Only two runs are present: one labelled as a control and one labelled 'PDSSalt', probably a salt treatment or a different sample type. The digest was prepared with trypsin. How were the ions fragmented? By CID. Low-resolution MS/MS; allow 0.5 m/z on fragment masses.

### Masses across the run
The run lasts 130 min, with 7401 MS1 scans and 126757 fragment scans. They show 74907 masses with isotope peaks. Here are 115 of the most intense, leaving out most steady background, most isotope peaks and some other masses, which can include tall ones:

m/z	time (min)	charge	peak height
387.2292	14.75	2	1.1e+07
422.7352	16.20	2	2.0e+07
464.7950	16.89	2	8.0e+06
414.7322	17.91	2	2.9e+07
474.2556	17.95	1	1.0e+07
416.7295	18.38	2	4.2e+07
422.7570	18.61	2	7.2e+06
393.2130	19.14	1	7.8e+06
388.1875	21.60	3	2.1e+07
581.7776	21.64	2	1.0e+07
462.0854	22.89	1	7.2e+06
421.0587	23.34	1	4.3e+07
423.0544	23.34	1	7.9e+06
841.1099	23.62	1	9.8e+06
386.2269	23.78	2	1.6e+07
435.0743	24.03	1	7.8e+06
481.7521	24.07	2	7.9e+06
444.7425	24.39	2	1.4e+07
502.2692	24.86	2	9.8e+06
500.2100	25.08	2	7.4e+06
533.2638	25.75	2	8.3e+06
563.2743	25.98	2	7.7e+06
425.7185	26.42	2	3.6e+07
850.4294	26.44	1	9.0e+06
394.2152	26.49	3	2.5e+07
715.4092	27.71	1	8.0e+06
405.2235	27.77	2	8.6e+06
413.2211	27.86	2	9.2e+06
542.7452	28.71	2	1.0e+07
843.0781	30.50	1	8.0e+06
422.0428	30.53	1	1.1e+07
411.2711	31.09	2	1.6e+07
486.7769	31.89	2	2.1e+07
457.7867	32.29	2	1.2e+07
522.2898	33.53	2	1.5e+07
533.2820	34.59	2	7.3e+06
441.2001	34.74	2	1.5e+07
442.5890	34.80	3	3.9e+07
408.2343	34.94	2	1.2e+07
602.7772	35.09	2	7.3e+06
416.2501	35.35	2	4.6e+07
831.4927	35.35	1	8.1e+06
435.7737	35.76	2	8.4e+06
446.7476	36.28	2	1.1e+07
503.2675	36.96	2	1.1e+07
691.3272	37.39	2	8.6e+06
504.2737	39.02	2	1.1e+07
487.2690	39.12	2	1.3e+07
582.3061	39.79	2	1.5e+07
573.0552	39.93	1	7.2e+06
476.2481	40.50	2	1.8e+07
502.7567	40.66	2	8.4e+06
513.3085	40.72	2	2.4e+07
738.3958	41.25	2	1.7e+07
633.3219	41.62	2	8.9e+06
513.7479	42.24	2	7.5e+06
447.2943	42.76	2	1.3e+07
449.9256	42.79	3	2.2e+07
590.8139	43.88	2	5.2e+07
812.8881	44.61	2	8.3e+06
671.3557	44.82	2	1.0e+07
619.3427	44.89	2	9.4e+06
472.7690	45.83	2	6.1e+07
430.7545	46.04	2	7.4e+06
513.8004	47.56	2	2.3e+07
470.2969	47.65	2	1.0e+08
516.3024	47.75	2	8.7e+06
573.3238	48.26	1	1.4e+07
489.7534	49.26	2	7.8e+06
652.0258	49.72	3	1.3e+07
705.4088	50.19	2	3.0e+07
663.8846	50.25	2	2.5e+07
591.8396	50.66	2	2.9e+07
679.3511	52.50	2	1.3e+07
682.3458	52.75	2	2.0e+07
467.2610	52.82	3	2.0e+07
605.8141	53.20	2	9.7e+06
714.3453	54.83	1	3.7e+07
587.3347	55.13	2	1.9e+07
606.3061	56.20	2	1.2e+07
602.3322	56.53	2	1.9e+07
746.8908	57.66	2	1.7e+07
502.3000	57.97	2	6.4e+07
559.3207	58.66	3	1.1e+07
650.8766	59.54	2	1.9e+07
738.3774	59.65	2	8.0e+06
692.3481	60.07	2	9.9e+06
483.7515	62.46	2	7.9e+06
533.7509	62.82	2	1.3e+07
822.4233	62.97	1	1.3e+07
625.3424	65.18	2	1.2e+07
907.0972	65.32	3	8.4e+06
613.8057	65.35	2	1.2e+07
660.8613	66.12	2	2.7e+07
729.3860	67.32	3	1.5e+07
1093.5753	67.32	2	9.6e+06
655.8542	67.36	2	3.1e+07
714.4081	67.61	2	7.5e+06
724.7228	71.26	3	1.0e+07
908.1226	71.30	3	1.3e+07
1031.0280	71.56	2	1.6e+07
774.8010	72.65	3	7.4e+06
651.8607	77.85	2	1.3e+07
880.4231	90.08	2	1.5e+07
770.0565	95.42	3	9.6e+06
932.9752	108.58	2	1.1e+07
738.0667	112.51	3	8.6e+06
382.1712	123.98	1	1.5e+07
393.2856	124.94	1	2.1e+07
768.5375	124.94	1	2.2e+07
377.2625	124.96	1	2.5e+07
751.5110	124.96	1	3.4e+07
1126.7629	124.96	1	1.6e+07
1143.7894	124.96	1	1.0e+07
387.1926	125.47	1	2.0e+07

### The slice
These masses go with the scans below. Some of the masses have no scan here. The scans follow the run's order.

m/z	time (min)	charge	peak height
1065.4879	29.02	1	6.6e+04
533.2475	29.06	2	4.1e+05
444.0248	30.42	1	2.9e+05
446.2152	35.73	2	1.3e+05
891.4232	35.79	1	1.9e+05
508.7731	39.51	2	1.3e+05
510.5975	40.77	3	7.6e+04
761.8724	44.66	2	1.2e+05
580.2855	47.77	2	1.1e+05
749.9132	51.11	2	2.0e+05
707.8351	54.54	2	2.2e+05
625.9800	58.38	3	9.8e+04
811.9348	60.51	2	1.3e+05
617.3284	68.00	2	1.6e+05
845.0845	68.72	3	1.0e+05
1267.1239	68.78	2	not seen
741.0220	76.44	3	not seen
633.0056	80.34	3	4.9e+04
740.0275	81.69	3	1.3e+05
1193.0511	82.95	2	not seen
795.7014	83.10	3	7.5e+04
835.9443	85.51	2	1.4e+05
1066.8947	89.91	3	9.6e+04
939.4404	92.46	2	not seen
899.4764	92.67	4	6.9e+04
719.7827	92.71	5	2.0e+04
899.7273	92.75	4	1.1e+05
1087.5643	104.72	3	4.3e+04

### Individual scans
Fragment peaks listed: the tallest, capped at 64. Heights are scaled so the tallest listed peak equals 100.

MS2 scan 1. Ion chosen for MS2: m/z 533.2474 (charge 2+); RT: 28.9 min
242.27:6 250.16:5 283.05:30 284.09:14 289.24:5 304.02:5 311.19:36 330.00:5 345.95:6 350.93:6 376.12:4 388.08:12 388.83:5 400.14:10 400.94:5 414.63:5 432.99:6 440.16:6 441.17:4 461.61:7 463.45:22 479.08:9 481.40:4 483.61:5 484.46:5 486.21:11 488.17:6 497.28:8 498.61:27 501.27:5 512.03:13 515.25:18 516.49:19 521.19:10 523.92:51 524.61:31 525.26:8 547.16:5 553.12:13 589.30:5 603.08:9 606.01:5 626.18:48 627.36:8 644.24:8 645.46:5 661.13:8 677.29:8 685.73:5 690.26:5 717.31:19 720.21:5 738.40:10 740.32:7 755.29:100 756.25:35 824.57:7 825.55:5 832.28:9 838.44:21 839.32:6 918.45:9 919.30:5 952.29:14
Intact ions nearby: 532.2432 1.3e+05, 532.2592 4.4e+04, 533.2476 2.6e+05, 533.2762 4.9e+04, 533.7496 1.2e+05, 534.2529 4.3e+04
Ranking:
1) FYEYSTQK (99%)
Peak identities:
| m/z | ion |
|---|---|
| 376.12 | y3 +TQK |
| 463.45 | y4 +S |
| 626.18 | y5 +Y |
| 755.29 | y6 +E |
| 918.45 | y7 +Y |
| 311.19 | b2 +FY |
| 440.16 | b3 +E |
| 603.08 | b4 +Y |
| 690.26 | b5 +S |
| 738.40 | y6-NH3 |
| 283.05 | a2 |
| 523.92 | parent-H2O(2+) |
| 627.36 | y5 iso1 |
| 756.25 | y6 iso1 |

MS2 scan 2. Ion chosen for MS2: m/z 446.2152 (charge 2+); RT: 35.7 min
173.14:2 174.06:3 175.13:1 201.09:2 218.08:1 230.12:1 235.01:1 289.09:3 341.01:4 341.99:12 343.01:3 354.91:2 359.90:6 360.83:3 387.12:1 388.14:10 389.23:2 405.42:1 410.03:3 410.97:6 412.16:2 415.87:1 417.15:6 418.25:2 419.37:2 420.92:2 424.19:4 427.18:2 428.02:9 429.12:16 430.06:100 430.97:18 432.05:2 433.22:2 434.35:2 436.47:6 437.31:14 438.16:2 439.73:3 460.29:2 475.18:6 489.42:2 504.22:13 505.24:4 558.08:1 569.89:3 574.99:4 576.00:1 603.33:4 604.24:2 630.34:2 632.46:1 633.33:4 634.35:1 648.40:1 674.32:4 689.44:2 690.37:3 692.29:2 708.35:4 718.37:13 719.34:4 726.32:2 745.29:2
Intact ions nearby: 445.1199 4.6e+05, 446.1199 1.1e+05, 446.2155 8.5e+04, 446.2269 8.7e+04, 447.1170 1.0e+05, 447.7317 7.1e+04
Ranking:
1) (+42.01)-MDVSGAAAK (99%)
Peak identities:
| m/z | ion |
|---|---|
| 417.15 | y5 |
| 504.22 | y6 +S |
| 718.37 | y8 +DV |
| 174.06 | b1 +(+42.01)-M |
| 388.14 | b3 +DV |
| 475.18 | b4 +S |
| 674.32 | b7 +GAA |
| 745.29 | b8 +A |
| 437.31 | parent-H2O(2+) |
| 389.23 | b3 iso1 |
| 418.25 | y5 iso1 |
| 505.24 | y6 iso1 |
| 719.34 | y8 iso1 |

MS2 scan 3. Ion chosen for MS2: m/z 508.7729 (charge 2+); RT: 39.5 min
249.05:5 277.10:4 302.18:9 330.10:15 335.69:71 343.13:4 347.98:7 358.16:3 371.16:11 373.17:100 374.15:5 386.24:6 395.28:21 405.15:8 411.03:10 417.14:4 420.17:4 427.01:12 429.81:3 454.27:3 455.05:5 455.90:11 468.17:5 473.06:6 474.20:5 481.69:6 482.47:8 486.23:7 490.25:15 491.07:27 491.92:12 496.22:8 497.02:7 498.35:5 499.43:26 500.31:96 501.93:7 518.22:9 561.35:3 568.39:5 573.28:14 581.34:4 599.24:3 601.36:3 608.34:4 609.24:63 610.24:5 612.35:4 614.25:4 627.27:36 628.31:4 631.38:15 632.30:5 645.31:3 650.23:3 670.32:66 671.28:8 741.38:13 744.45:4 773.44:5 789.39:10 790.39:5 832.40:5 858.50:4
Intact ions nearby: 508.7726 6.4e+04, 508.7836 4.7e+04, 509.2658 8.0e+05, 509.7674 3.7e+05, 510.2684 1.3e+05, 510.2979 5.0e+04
Ranking:
1) SANILLDDR (35%)
Peak identities:
| m/z | ion |
|---|---|
| 405.15 | y3 +DDR |
| 518.22 | y4 +L |
| 631.38 | y5 +L |
| 744.45 | y6 +I |
| 373.17 | y6(2+) |
| 858.50 | y7 +N |
| 386.24 | b4 |
| 499.43 | b5 +L |
| 612.35 | b6 +L |
| 632.30 | y5 iso1 |

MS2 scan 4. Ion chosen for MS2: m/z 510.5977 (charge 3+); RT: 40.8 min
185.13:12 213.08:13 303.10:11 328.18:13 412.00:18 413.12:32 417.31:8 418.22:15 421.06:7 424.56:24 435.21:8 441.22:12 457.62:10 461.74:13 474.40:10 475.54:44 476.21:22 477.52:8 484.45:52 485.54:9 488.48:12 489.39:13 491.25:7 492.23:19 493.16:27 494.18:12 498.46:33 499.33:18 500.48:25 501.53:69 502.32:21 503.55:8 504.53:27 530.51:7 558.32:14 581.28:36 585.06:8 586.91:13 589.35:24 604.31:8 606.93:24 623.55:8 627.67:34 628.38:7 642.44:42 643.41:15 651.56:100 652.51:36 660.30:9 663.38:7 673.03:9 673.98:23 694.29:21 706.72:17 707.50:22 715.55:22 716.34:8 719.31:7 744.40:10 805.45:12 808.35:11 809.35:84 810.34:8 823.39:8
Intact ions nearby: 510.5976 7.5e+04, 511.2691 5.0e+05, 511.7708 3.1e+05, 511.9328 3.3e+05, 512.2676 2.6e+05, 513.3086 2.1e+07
Ranking:
1) VQELHVYELNER via the M+1 peak (99%)
Peak identities:
| m/z | ion |
|---|---|
| 418.22 | y3 +NER |
| 660.30 | y5 +EL |
| 823.39 | y6 +Y |
| 461.74 | y7(2+) +V |
| 530.51 | y8(2+) +H |
| 586.91 | y9(2+) +L |
| 651.56 | y10(2+) +E |
| 715.55 | y11(2+) +Q |
| 477.52 | y11(3+) |
| 435.21 | b7(2+) |
| 589.35 | b5-H2O |
| 604.31 | b10-H2O(2+) |
| 504.53 | parent-H2O(3+) |

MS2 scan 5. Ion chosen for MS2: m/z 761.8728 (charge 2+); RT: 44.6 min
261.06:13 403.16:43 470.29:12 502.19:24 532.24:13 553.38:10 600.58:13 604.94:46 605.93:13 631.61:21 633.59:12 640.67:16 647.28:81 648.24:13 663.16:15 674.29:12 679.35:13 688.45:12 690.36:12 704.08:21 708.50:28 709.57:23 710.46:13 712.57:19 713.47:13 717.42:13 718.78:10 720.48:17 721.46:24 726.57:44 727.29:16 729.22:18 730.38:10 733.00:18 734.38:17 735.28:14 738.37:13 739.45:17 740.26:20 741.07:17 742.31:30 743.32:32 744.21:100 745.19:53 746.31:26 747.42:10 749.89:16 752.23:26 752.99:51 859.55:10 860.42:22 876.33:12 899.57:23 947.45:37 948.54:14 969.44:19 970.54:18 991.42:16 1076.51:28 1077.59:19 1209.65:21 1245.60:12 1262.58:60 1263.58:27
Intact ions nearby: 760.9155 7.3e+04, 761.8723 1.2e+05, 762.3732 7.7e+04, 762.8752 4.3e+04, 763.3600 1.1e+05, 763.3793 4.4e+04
Ranking:
1) FLGEESNVDATVGGK (99%)
Peak identities:
| m/z | ion |
|---|---|
| 532.24 | y6 |
| 647.28 | y7 +D |
| 860.42 | y9 +NV |
| 947.45 | y10 +S |
| 1076.51 | y11 +E |
| 1262.58 | y13 +GE |
| 688.45 | y14(2+) +L |
| 663.16 | b6 |
| 876.33 | b8 +NV |
| 991.42 | b9 +D |
| 261.06 | y3 or b2 |
| 1245.60 | b12-NH3 or y13-NH3 |
| 752.99 | parent-H2O(2+) |
| 648.24 | y7 iso1 |
| 948.54 | y10 iso1 |
| 1077.59 | y11 iso1 |
| 1263.58 | y13 iso1 |

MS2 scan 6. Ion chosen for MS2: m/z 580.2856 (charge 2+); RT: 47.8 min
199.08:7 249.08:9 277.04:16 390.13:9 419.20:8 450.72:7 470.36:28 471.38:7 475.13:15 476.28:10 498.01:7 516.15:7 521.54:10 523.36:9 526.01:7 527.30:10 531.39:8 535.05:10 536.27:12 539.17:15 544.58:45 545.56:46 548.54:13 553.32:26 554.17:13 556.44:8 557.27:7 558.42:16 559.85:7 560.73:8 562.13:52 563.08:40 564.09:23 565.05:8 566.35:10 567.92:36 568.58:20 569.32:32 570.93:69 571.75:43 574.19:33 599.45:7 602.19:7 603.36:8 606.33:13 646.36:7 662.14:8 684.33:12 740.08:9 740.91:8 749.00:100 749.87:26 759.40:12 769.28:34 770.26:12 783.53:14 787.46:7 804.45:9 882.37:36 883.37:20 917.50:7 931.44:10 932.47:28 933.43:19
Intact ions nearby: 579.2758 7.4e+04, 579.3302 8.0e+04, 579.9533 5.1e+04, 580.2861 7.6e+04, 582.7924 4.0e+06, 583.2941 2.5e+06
Ranking:
1) YLIYMGGGER via the M+1 peak (99%)
Peak identities:
| m/z | ion |
|---|---|
| 475.13 | y5 |
| 606.33 | y6 +M |
| 769.28 | y7 +Y |
| 882.37 | y8 +I |
| 277.04 | b2 +YL |
| 390.13 | b3 +I |
| 553.32 | b4 +Y |
| 684.33 | b5 +M |
| 249.08 | a2 |
| 570.93 | parent-H2O(2+) |
| 770.26 | y7 iso1 |
| 883.37 | y8 iso1 |

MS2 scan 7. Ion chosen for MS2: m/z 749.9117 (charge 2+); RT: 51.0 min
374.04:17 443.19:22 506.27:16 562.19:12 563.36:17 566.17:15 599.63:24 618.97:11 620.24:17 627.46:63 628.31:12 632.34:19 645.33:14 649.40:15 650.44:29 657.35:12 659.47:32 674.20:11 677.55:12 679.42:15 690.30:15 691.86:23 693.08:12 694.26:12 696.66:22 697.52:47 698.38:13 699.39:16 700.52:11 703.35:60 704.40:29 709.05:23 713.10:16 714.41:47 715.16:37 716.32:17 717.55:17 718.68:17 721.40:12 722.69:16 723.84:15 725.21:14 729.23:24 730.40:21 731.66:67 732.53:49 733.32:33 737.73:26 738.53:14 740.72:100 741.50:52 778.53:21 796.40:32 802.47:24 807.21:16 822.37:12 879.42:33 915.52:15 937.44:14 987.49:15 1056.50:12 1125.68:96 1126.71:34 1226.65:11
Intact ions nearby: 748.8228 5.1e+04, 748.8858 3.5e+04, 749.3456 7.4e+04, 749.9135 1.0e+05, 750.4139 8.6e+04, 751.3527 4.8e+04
Ranking:
1) SGQTPILVATDVAAR (99%)
Peak identities:
| m/z | ion |
|---|---|
| 632.34 | y6 |
| 703.35 | y7 +A |
| 802.47 | y8 +V |
| 915.52 | y9 +L |
| 1125.68 | y11 +PI |
| 563.36 | y11(2+) |
| 1226.65 | y12 +T |
| 374.04 | b4 |
| 796.40 | b8 |
| 679.42 | b7-H2O |
| 778.53 | b8-H2O |
| 443.19 | a5 |
| 697.52 | b7 or y14-H2O(2+) |
| 740.72 | parent-H2O(2+) |
| 704.40 | y7 iso1 |
| 1126.71 | y11 iso1 |

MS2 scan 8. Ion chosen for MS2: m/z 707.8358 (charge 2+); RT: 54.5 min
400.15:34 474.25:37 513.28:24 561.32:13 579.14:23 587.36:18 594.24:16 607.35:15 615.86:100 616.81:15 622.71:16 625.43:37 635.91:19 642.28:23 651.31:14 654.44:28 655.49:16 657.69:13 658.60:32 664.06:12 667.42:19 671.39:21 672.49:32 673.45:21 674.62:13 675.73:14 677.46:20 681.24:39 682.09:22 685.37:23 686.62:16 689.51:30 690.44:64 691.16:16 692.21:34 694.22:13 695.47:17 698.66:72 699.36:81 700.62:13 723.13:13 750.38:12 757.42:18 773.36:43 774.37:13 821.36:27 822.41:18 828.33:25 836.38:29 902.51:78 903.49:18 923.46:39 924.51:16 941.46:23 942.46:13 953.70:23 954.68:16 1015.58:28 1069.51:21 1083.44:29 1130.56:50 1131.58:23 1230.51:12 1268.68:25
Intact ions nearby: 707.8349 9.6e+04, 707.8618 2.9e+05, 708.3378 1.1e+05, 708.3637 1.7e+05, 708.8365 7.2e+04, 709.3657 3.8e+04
Ranking:
1) IAFC(+57.02)SDNPLSYK (99%)
Peak identities:
| m/z | ion |
|---|---|
| 607.35 | y5 |
| 836.38 | y7 +DN |
| 923.46 | y8 +S |
| 1083.44 | y9 +C(+57.02) |
| 1230.51 | y10 +F |
| 615.86 | y10(2+) |
| 651.31 | y11(2+) +A |
| 579.14 | b5 |
| 694.22 | b6 +D |
| 1268.68 | b11 |
| 474.25 | b4-H2O |
| 561.32 | b5-H2O |
| 698.66 | parent-H2O(2+) |
| 924.51 | y8 iso1 |

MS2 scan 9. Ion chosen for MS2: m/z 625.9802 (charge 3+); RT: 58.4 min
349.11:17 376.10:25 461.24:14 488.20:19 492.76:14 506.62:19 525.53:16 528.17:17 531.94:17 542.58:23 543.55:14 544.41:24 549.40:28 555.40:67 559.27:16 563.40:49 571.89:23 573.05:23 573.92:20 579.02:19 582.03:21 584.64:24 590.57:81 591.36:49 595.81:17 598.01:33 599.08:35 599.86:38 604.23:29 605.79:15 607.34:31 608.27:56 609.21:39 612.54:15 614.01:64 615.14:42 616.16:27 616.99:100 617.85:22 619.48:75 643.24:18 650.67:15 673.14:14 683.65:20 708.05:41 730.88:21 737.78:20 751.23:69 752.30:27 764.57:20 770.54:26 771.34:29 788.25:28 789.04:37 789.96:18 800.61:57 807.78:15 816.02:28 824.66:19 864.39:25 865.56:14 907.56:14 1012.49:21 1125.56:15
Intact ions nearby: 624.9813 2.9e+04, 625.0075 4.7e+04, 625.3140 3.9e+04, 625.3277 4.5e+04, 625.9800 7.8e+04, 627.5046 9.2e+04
Ranking:
1) YILEHQDLIC(+57.02)EISSR (99%)
Peak identities:
| m/z | ion |
|---|---|
| 349.11 | y3 +SSR |
| 751.23 | y6 +C(+57.02)EI |
| 864.39 | y7 +I |
| 800.61 | y13(2+) |
| 571.89 | y14(3+) +I |
| 1012.49 | b8 |
| 506.62 | b8(2+) |
| 1125.56 | b9 +I |
| 563.40 | b9(2+) |
| 643.24 | b10(2+) +C(+57.02) |
| 708.05 | b11(2+) +E |
| 764.57 | b12(2+) +I |
| 807.78 | b13(2+) +S |
| 752.30 | y6 iso1 |
| 865.56 | y7 iso1 |

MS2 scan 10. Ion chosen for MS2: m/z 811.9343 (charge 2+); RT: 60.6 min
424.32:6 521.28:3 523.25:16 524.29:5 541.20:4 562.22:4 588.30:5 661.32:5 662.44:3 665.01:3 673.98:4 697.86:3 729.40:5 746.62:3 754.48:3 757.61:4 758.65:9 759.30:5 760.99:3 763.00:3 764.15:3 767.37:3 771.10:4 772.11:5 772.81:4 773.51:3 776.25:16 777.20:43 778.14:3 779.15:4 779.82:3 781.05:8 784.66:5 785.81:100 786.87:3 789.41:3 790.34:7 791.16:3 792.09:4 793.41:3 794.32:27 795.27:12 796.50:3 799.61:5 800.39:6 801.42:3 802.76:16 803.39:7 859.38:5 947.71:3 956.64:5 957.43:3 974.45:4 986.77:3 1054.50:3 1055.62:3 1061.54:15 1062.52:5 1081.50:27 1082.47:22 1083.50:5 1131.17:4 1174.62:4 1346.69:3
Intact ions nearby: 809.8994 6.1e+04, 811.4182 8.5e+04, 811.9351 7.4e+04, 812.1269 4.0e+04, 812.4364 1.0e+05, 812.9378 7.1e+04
Ranking:
1) IYTAISDGTINLVDK (99%)
Peak identities:
| m/z | ion |
|---|---|
| 588.30 | y5 |
| 859.38 | y8 +GTI |
| 974.45 | y9 +D |
| 1061.54 | y10 +S |
| 1174.62 | y11 +I |
| 1346.69 | y13 +TA |
| 562.22 | b5 |
| 1062.52 | y10 iso1 |

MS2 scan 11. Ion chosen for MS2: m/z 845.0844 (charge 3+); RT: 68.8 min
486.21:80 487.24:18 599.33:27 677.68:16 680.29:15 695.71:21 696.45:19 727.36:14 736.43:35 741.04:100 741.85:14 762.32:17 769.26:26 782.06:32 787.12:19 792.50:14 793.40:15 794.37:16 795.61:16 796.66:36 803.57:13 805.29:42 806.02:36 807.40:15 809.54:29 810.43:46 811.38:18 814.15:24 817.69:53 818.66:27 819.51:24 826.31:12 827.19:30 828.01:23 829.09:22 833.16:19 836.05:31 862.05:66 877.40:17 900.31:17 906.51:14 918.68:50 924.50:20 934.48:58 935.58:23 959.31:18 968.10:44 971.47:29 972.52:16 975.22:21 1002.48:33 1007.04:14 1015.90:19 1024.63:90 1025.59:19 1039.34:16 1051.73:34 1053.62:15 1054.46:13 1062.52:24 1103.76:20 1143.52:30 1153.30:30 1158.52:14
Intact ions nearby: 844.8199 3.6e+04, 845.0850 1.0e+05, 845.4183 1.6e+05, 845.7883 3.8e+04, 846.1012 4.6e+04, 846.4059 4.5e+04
Ranking:
1) AGDSTPEELATATQVQGDYLPITR (90%)
Peak identities:
| m/z | ion |
|---|---|
| 486.21 | y4 |
| 599.33 | y5 +L |
| 762.32 | y6 +Y |
| 934.48 | y8 +GD |
| 1062.52 | y9 +Q |
| 782.06 | y14(2+) |
| 817.69 | y15(2+) +A |
| 1051.73 | y19(2+) |
| 900.31 | b9 |
| 971.47 | b10 +A |
| 1143.52 | b12 +TA |
| 736.43 | b15(2+) +TQV |
| 968.10 | b19(2+) |
| 1024.63 | b20(2+) +L |
| 769.26 | b8-H2O |
| 877.40 | y7 or b18-H2O(2+) |
| 487.24 | y4 iso1 |
| 935.58 | y8 iso1 |
| 972.52 | b10 iso1 |

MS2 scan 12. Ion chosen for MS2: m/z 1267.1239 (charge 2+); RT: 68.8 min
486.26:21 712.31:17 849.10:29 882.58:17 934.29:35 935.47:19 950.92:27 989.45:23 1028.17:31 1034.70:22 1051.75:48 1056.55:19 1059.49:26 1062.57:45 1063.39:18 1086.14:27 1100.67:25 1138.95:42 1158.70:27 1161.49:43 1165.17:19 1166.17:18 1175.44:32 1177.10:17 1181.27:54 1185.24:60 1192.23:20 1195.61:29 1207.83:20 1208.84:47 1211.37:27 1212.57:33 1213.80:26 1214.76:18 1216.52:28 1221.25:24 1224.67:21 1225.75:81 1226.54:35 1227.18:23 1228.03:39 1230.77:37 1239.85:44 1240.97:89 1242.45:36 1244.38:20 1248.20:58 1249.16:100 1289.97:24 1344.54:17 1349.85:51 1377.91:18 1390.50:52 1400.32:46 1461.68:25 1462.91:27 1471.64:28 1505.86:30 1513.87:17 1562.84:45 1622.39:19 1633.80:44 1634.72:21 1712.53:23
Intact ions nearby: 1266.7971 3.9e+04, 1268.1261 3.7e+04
Same neutral mass as scan 11, in a different charge state and at about the same time. Recurring here: scan 11's y4, y8, y9 and y19(2+).
Ranking:
1) AGDSTPEELATATQVQGDYLPITR (90%)
Peak identities:
| m/z | ion |
|---|---|
| 486.26 | y4 |
| 934.29 | y8 |
| 1062.57 | y9 +Q |
| 1161.49 | y10 +V |
| 1390.50 | y12 +TQ |
| 1461.68 | y13 +A |
| 1562.84 | y14 +T |
| 1633.80 | y15 +A |
| 1051.75 | y19(2+) |
| 1244.38 | b13 |
| 1471.64 | b15 +QV |
| 1216.52 | a13 |
| 1344.54 | a14 |
| 935.47 | y8 iso1 |
| 1063.39 | y9 iso1 |
| 1634.72 | y15 iso1 |

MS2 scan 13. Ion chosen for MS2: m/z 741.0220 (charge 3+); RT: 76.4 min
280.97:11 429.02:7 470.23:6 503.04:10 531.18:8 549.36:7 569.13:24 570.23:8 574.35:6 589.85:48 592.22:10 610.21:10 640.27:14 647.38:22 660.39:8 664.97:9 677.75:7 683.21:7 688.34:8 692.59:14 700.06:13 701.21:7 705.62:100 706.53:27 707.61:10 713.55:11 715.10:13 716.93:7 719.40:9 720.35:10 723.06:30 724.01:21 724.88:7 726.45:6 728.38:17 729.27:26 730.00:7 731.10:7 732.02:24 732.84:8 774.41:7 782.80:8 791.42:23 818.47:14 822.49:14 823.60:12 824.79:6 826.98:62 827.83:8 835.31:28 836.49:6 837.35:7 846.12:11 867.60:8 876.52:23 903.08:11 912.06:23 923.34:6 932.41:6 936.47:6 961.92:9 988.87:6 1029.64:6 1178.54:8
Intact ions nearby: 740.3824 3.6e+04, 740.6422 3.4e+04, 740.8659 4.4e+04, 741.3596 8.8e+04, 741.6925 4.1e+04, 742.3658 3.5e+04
Ranking:
1) GLEVAVANLQEYC(+57.02)NELENR (99%)
Peak identities:
| m/z | ion |
|---|---|
| 531.18 | y4 |
| 660.39 | y5 +E |
| 774.41 | y6 +N |
| 549.36 | y8(2+) +YC(+57.02) |
| 677.75 | y10(2+) +QE |
| 791.42 | y12(2+) +NL |
| 826.98 | y13(2+) +A |
| 876.52 | y14(2+) +V |
| 912.06 | y15(2+) +A |
| 961.92 | y16(2+) +V |
| 470.23 | b5 |
| 569.13 | b6 +V |
| 640.27 | b7 +A |
| 846.12 | b15(2+) |
| 570.23 | b6 iso1 |

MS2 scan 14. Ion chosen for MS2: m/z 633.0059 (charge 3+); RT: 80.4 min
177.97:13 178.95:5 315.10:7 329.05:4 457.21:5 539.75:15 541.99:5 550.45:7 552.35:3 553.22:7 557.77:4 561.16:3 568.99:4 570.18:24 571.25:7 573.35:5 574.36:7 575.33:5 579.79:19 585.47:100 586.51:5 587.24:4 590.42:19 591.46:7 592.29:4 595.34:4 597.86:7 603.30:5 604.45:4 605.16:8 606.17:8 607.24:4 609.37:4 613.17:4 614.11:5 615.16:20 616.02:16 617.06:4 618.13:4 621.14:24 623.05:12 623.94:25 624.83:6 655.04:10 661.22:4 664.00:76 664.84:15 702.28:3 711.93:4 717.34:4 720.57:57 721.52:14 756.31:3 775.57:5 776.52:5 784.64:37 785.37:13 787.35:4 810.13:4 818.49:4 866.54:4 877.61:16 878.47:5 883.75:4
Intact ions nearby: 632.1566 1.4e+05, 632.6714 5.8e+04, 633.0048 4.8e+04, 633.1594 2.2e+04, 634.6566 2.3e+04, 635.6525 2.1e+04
Ranking:
1) AAWQIFTPLLHDIDAGK via the M+1 peak (90%)
Peak identities:
| m/z | ion |
|---|---|
| 539.75 | y10(2+) |
| 590.42 | y11(2+) +T |
| 664.00 | y12(2+) +F |
| 720.57 | y13(2+) +I |
| 784.64 | y14(2+) +Q |
| 877.61 | y15(2+) +W |
| 585.47 | y15(3+) |
| 329.05 | b3 +AAW |
| 457.21 | b4 +Q |
| 570.18 | b5 +I |
| 717.34 | b6 +F |
| 818.49 | b7 +T |
| 655.04 | y12-H2O(2+) |
| 571.25 | b5 iso1 |

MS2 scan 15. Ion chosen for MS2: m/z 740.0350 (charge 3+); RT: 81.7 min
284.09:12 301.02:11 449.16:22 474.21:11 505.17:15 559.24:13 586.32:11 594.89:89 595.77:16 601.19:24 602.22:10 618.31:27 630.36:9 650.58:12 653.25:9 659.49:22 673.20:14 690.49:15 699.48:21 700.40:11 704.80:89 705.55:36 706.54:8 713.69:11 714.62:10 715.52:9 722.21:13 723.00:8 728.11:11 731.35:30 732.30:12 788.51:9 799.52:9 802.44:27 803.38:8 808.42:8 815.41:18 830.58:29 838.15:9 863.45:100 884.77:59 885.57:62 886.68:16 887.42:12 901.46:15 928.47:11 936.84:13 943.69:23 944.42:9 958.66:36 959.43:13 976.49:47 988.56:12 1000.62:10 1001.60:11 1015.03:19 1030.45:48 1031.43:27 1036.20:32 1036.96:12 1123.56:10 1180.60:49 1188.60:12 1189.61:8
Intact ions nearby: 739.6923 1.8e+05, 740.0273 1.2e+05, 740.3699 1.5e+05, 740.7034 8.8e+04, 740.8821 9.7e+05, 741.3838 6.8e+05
Ranking:
1) VEAMIEDLEPFEGQALLDAK (90%)
Peak identities:
| m/z | ion |
|---|---|
| 559.24 | y5 |
| 630.36 | y6 +A |
| 815.41 | y8 +GQ |
| 944.42 | y9 +E |
| 1188.60 | y11 +PF |
| 594.89 | y11(2+) |
| 659.49 | y12(2+) +E |
| 838.15 | y15(2+) +EDL |
| 673.20 | b6 |
| 788.51 | b7 +D |
| 901.46 | b8 +L |
| 1030.45 | b9 +E |
| 830.58 | b15(2+) |
| 943.69 | b17(2+) +LL |
| 885.57 | y16-H2O(2+) |
| 1031.43 | b9 iso1 |
| 1189.61 | y11 iso1 |

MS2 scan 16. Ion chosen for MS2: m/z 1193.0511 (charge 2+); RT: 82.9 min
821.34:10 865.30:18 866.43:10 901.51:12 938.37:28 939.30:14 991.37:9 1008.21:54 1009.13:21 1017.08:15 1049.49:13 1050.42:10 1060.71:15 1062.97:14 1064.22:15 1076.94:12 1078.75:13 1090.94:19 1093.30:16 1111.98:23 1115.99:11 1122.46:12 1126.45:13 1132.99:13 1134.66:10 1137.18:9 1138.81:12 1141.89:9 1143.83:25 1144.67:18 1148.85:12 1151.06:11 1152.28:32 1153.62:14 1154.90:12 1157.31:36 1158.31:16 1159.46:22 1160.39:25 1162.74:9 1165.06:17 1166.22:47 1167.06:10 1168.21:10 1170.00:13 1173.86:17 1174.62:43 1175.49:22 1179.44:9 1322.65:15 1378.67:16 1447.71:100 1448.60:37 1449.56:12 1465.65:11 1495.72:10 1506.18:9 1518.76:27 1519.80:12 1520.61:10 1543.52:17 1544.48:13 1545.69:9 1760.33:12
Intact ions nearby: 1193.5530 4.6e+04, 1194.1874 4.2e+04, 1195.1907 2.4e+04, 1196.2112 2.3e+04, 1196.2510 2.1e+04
Ranking:
1) MDELAC(+57.02)FAPGMLALGASGYGPEK (60%)
Peak identities:
| m/z | ion |
|---|---|
| 865.30 | y9 |
| 1049.49 | y11 +AL |
| 1162.74 | y12 +L |
| 1447.71 | y15 +PGM |
| 1518.76 | y16 +A |
| 938.37 | b8 |
| 866.43 | y9 iso1 |
| 939.30 | b8 iso1 |
| 1050.42 | y11 iso1 |
| 1448.60 | y15 iso1 |
| 1519.80 | y16 iso1 |

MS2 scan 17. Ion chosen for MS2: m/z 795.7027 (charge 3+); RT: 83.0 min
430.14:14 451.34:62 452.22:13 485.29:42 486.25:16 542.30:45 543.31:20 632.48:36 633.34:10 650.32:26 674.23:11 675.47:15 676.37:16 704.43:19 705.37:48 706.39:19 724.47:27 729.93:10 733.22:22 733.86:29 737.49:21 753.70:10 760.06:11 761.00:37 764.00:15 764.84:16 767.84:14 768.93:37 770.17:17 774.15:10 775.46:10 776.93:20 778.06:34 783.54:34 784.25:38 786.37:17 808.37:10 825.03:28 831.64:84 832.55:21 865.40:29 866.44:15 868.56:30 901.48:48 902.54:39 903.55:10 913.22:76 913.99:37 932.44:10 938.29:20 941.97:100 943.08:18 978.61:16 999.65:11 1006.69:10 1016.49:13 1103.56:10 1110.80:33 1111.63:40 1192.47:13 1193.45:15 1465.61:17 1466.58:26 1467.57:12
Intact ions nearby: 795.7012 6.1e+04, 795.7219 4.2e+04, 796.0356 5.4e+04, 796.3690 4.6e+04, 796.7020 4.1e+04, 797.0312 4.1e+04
Ranking:
1) MDELAC(+57.02)FAPGMLALGASGYGPEK (90%)
Peak identities:
| m/z | ion |
|---|---|
| 430.14 | y4 |
| 650.32 | y6 +GY |
| 737.49 | y7 +S |
| 808.37 | y8 +A |
| 865.40 | y9 +G |
| 724.47 | y15(2+) |
| 760.06 | y16(2+) +A |
| 913.22 | y18(2+) +C(+57.02)F |
| 938.29 | b8 |
| 704.43 | b13(2+) |
| 761.00 | b14(2+) +L |
| 868.56 | b17(2+) +GAS |
| 542.30 | b5-H2O |
| 978.61 | y10 or b19(2+) |
| 543.31 | b5-H2O iso1 |
| 866.44 | y9 iso1 |

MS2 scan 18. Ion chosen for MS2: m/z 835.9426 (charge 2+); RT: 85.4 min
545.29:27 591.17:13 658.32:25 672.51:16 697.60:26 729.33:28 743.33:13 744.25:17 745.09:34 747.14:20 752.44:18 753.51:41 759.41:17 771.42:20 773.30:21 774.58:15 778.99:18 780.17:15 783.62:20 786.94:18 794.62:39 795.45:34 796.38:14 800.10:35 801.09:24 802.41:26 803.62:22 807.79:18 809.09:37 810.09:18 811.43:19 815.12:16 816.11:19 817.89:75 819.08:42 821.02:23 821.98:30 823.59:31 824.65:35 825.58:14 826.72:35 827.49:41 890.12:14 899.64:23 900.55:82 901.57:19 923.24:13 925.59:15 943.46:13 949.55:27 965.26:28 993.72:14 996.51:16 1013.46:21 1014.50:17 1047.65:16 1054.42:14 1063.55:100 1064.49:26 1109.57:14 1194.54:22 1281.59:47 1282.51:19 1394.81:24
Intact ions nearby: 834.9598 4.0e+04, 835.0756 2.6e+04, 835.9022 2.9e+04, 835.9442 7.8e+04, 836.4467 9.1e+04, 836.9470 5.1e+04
Ranking:
1) YLLSMYGNALGDLLK (99%)
Peak identities:
| m/z | ion |
|---|---|
| 545.29 | y5 |
| 658.32 | y6 +L |
| 729.33 | y7 +A |
| 900.55 | y9 +GN |
| 1063.55 | y10 +Y |
| 1194.54 | y11 +M |
| 1281.59 | y12 +S |
| 1394.81 | y13 +L |
| 771.42 | b6 |
| 1013.46 | b9 +GNA |
| 1109.57 | b10-NH3 |
| 743.33 | a6 |
| 826.72 | parent-H2O(2+) |
| 901.57 | y9 iso1 |
| 1014.50 | b9 iso1 |
| 1064.49 | y10 iso1 |
| 1282.51 | y12 iso1 |

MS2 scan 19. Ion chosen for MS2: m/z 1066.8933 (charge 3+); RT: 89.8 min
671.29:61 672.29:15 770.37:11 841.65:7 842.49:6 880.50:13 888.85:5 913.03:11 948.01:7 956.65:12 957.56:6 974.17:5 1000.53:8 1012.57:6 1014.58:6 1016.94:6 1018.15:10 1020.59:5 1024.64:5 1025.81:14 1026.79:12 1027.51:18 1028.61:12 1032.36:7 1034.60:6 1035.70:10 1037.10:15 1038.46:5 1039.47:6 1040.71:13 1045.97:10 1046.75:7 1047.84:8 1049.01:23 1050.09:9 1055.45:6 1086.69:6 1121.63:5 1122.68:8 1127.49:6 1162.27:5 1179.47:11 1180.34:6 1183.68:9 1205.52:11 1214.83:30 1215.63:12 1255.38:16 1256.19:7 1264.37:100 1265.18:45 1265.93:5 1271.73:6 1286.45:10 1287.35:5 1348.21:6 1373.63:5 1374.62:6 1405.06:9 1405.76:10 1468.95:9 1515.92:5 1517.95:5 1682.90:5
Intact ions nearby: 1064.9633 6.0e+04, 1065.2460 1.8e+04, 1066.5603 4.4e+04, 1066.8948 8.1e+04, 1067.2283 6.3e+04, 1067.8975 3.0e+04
Ranking:
1) APWTALAENPHTILPLVSC(+57.02)VADAVPALQDK via the M+1 peak (90%)
Peak identities:
| m/z | ion |
|---|---|
| 671.29 | y6 |
| 770.37 | y7 +V |
| 1027.51 | y10 +ADA |
| 1286.45 | y12 +C(+57.02)V |
| 1373.63 | y13 +S |
| 1682.90 | y16 +PLV |
| 1122.68 | y21(2+) |
| 913.03 | b17(2+) |
| 956.65 | b18(2+) +S |
| 1121.63 | b21(2+) +C(+57.02)VA |
| 1214.83 | b23(2+) +DA |
| 1264.37 | b24(2+) +V |
| 1348.21 | b26(2+) +PA |
| 1405.06 | b27(2+) +L |
| 1468.95 | b28(2+) +Q |
| 1205.52 | b23-H2O(2+) |
| 1374.62 | a13 |
| 1179.47 | y22(2+) or b22(2+) |
| 672.29 | y6 iso1 |
| 1028.61 | y10 iso1 |
| 1287.35 | y12 iso1 |

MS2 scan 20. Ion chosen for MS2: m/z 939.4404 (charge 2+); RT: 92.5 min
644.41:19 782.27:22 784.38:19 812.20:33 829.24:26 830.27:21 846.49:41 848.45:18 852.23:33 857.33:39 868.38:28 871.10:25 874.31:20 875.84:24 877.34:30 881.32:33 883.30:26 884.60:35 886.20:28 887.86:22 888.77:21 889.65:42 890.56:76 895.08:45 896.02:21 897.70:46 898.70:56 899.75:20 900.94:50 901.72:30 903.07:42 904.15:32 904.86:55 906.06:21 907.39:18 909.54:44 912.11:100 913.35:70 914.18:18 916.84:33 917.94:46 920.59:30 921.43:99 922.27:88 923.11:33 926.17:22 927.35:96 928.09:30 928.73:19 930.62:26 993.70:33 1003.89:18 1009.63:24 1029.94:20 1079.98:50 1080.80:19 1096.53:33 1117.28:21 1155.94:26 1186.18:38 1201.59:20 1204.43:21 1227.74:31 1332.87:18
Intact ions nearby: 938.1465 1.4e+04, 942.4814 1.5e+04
Ranking:
1) EATDAYMSYAMSVLLGR (90%)
Peak identities:
| m/z | ion |
|---|---|
| 644.41 | y6 |
| 846.49 | y8 +AM |
| 1009.63 | y9 +Y |
| 1096.53 | y10 +S |
| 1227.74 | y11 +M |
| 782.27 | b7 |
| 930.62 | parent-H2O(2+) |

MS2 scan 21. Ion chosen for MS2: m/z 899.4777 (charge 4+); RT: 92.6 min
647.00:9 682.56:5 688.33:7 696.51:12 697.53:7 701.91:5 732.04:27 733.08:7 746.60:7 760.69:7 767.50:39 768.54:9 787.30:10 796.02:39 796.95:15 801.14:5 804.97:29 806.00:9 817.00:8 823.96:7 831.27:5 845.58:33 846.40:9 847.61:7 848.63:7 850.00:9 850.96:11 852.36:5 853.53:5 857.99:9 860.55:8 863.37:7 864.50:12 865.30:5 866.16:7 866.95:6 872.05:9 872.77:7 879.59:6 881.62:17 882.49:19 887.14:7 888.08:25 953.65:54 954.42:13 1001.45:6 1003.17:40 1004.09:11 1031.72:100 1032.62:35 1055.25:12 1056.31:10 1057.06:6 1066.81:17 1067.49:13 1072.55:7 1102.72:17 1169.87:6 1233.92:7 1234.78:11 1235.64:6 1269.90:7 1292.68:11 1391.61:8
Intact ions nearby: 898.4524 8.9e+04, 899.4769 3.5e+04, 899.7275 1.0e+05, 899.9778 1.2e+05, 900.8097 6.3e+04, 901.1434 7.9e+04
Ranking:
1) AVLLADMAHISGLVAAGVIPSPFEYADVVTTTTHK (90%)
Peak identities:
| m/z | ion |
|---|---|
| 688.33 | y6 |
| 787.30 | y7 +V |
| 1001.45 | y9 +DV |
| 1072.55 | y10 +A |
| 804.97 | y14(2+) |
| 953.65 | y17(2+) +IPS |
| 1003.17 | y18(2+) +V |
| 1031.72 | y19(2+) +G |
| 1102.72 | y21(2+) +AA |
| 1292.68 | b13 |
| 647.00 | b13(2+) |
| 1391.61 | b14 +V |
| 732.04 | b15(2+) +A |
| 796.02 | b17(2+) +AG |
| 845.58 | b18(2+) +V |
| 696.51 | b14(2+) or b7-H2O |
| 767.50 | b16(2+) or b8-H2O |

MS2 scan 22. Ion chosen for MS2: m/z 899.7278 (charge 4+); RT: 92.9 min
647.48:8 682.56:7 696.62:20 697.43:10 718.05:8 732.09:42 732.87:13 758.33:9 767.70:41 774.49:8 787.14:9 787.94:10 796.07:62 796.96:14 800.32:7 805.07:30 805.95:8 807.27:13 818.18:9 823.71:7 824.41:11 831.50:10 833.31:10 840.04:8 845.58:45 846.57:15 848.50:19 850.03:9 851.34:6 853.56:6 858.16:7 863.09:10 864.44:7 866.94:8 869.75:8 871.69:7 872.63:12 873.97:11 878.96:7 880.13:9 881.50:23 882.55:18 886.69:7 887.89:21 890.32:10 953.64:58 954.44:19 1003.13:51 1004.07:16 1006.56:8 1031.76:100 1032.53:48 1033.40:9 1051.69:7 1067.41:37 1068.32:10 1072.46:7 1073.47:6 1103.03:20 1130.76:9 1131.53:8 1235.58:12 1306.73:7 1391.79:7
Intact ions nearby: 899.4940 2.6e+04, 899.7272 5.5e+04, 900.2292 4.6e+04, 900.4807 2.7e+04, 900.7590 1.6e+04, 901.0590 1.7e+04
Ranking:
1) AVLLADMAHISGLVAAGVIPSPFEYADVVTTTTHK via the M+1 peak (90%)
Peak identities:
| m/z | ion |
|---|---|
| 886.69 | y8 |
| 1072.46 | y10 +AD |
| 1235.58 | y11 +Y |
| 805.07 | y14(2+) +PFE |
| 953.64 | y17(2+) +IPS |
| 1003.13 | y18(2+) +V |
| 1031.76 | y19(2+) +G |
| 1067.41 | y20(2+) +A |
| 1103.03 | y21(2+) +A |
| 1391.79 | b14 |
| 696.62 | b14(2+) |
| 732.09 | b15(2+) +A |
| 767.70 | b16(2+) +A |
| 796.07 | b17(2+) +G |
| 845.58 | b18(2+) +V |
| 787.14 | b17-H2O(2+) or y7 |

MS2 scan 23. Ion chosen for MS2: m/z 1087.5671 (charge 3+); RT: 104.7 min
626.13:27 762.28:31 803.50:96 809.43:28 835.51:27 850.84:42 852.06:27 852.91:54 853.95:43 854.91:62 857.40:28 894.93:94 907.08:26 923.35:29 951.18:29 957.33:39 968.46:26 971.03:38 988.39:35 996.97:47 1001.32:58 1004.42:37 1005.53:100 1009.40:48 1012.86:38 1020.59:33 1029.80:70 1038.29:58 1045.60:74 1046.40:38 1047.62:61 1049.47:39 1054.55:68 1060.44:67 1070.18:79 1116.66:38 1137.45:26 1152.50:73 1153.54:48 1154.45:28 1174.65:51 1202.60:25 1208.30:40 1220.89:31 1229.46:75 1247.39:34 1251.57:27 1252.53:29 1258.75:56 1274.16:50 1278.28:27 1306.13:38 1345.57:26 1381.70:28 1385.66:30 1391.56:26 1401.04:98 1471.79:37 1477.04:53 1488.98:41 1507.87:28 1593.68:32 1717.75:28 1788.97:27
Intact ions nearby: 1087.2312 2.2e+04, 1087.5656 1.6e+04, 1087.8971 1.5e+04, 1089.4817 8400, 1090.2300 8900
Ranking:
1) FVNVPFVIADATTLTQAGYVGEDVESILYK via the M+1 peak (90%)
Peak identities:
| m/z | ion |
|---|---|
| 1152.50 | y10 |
| 1251.57 | y11 +V |
| 1471.79 | y13 +GY |
| 1137.45 | y21(2+) |
| 1229.46 | y23(2+) +IA |
| 1401.04 | y26(2+) +PFV |
| 803.50 | b7 |
| 1488.98 | b14 |
| 1717.75 | b16 +TQ |
| 1788.97 | b17 +A |
| 894.93 | b17(2+) |
| 923.35 | b18(2+) +G |
| 1054.55 | b20(2+) +YV |
| 1153.54 | y10 iso1 |

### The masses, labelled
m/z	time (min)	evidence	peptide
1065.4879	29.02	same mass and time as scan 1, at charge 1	FYEYSTQK
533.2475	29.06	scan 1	FYEYSTQK
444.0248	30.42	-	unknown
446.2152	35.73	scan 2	(+42.01)-MDVSGAAAK
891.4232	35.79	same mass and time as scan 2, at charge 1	(+42.01)-MDVSGAAAK
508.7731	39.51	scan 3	SANILLDDR (only a guess)
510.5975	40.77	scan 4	VQELHVYELNER via the M+1 peak
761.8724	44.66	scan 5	FLGEESNVDATVGGK
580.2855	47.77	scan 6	YLIYMGGGER via the M+1 peak
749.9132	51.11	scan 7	SGQTPILVATDVAAR
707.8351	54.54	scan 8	IAFC(+57.02)SDNPLSYK
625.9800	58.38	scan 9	YILEHQDLIC(+57.02)EISSR
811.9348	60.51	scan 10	IYTAISDGTINLVDK
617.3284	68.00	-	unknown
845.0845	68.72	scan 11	AGDSTPEELATATQVQGDYLPITR
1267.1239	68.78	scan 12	AGDSTPEELATATQVQGDYLPITR
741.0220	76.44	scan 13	GLEVAVANLQEYC(+57.02)NELENR
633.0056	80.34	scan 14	AAWQIFTPLLHDIDAGK via the M+1 peak
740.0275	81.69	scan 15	VEAMIEDLEPFEGQALLDAK
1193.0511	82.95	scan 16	MDELAC(+57.02)FAPGMLALGASGYGPEK (uncertain)
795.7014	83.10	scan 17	MDELAC(+57.02)FAPGMLALGASGYGPEK
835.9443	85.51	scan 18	YLLSMYGNALGDLLK
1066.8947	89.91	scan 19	APWTALAENPHTILPLVSC(+57.02)VADAVPALQDK via the M+1 peak
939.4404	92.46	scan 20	EATDAYMSYAMSVLLGR
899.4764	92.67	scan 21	AVLLADMAHISGLVAAGVIPSPFEYADVVTTTTHK
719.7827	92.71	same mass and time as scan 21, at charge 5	AVLLADMAHISGLVAAGVIPSPFEYADVVTTTTHK
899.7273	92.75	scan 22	AVLLADMAHISGLVAAGVIPSPFEYADVVTTTTHK via the M+1 peak
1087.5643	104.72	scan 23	FVNVPFVIADATTLTQAGYVGEDVESILYK via the M+1 peak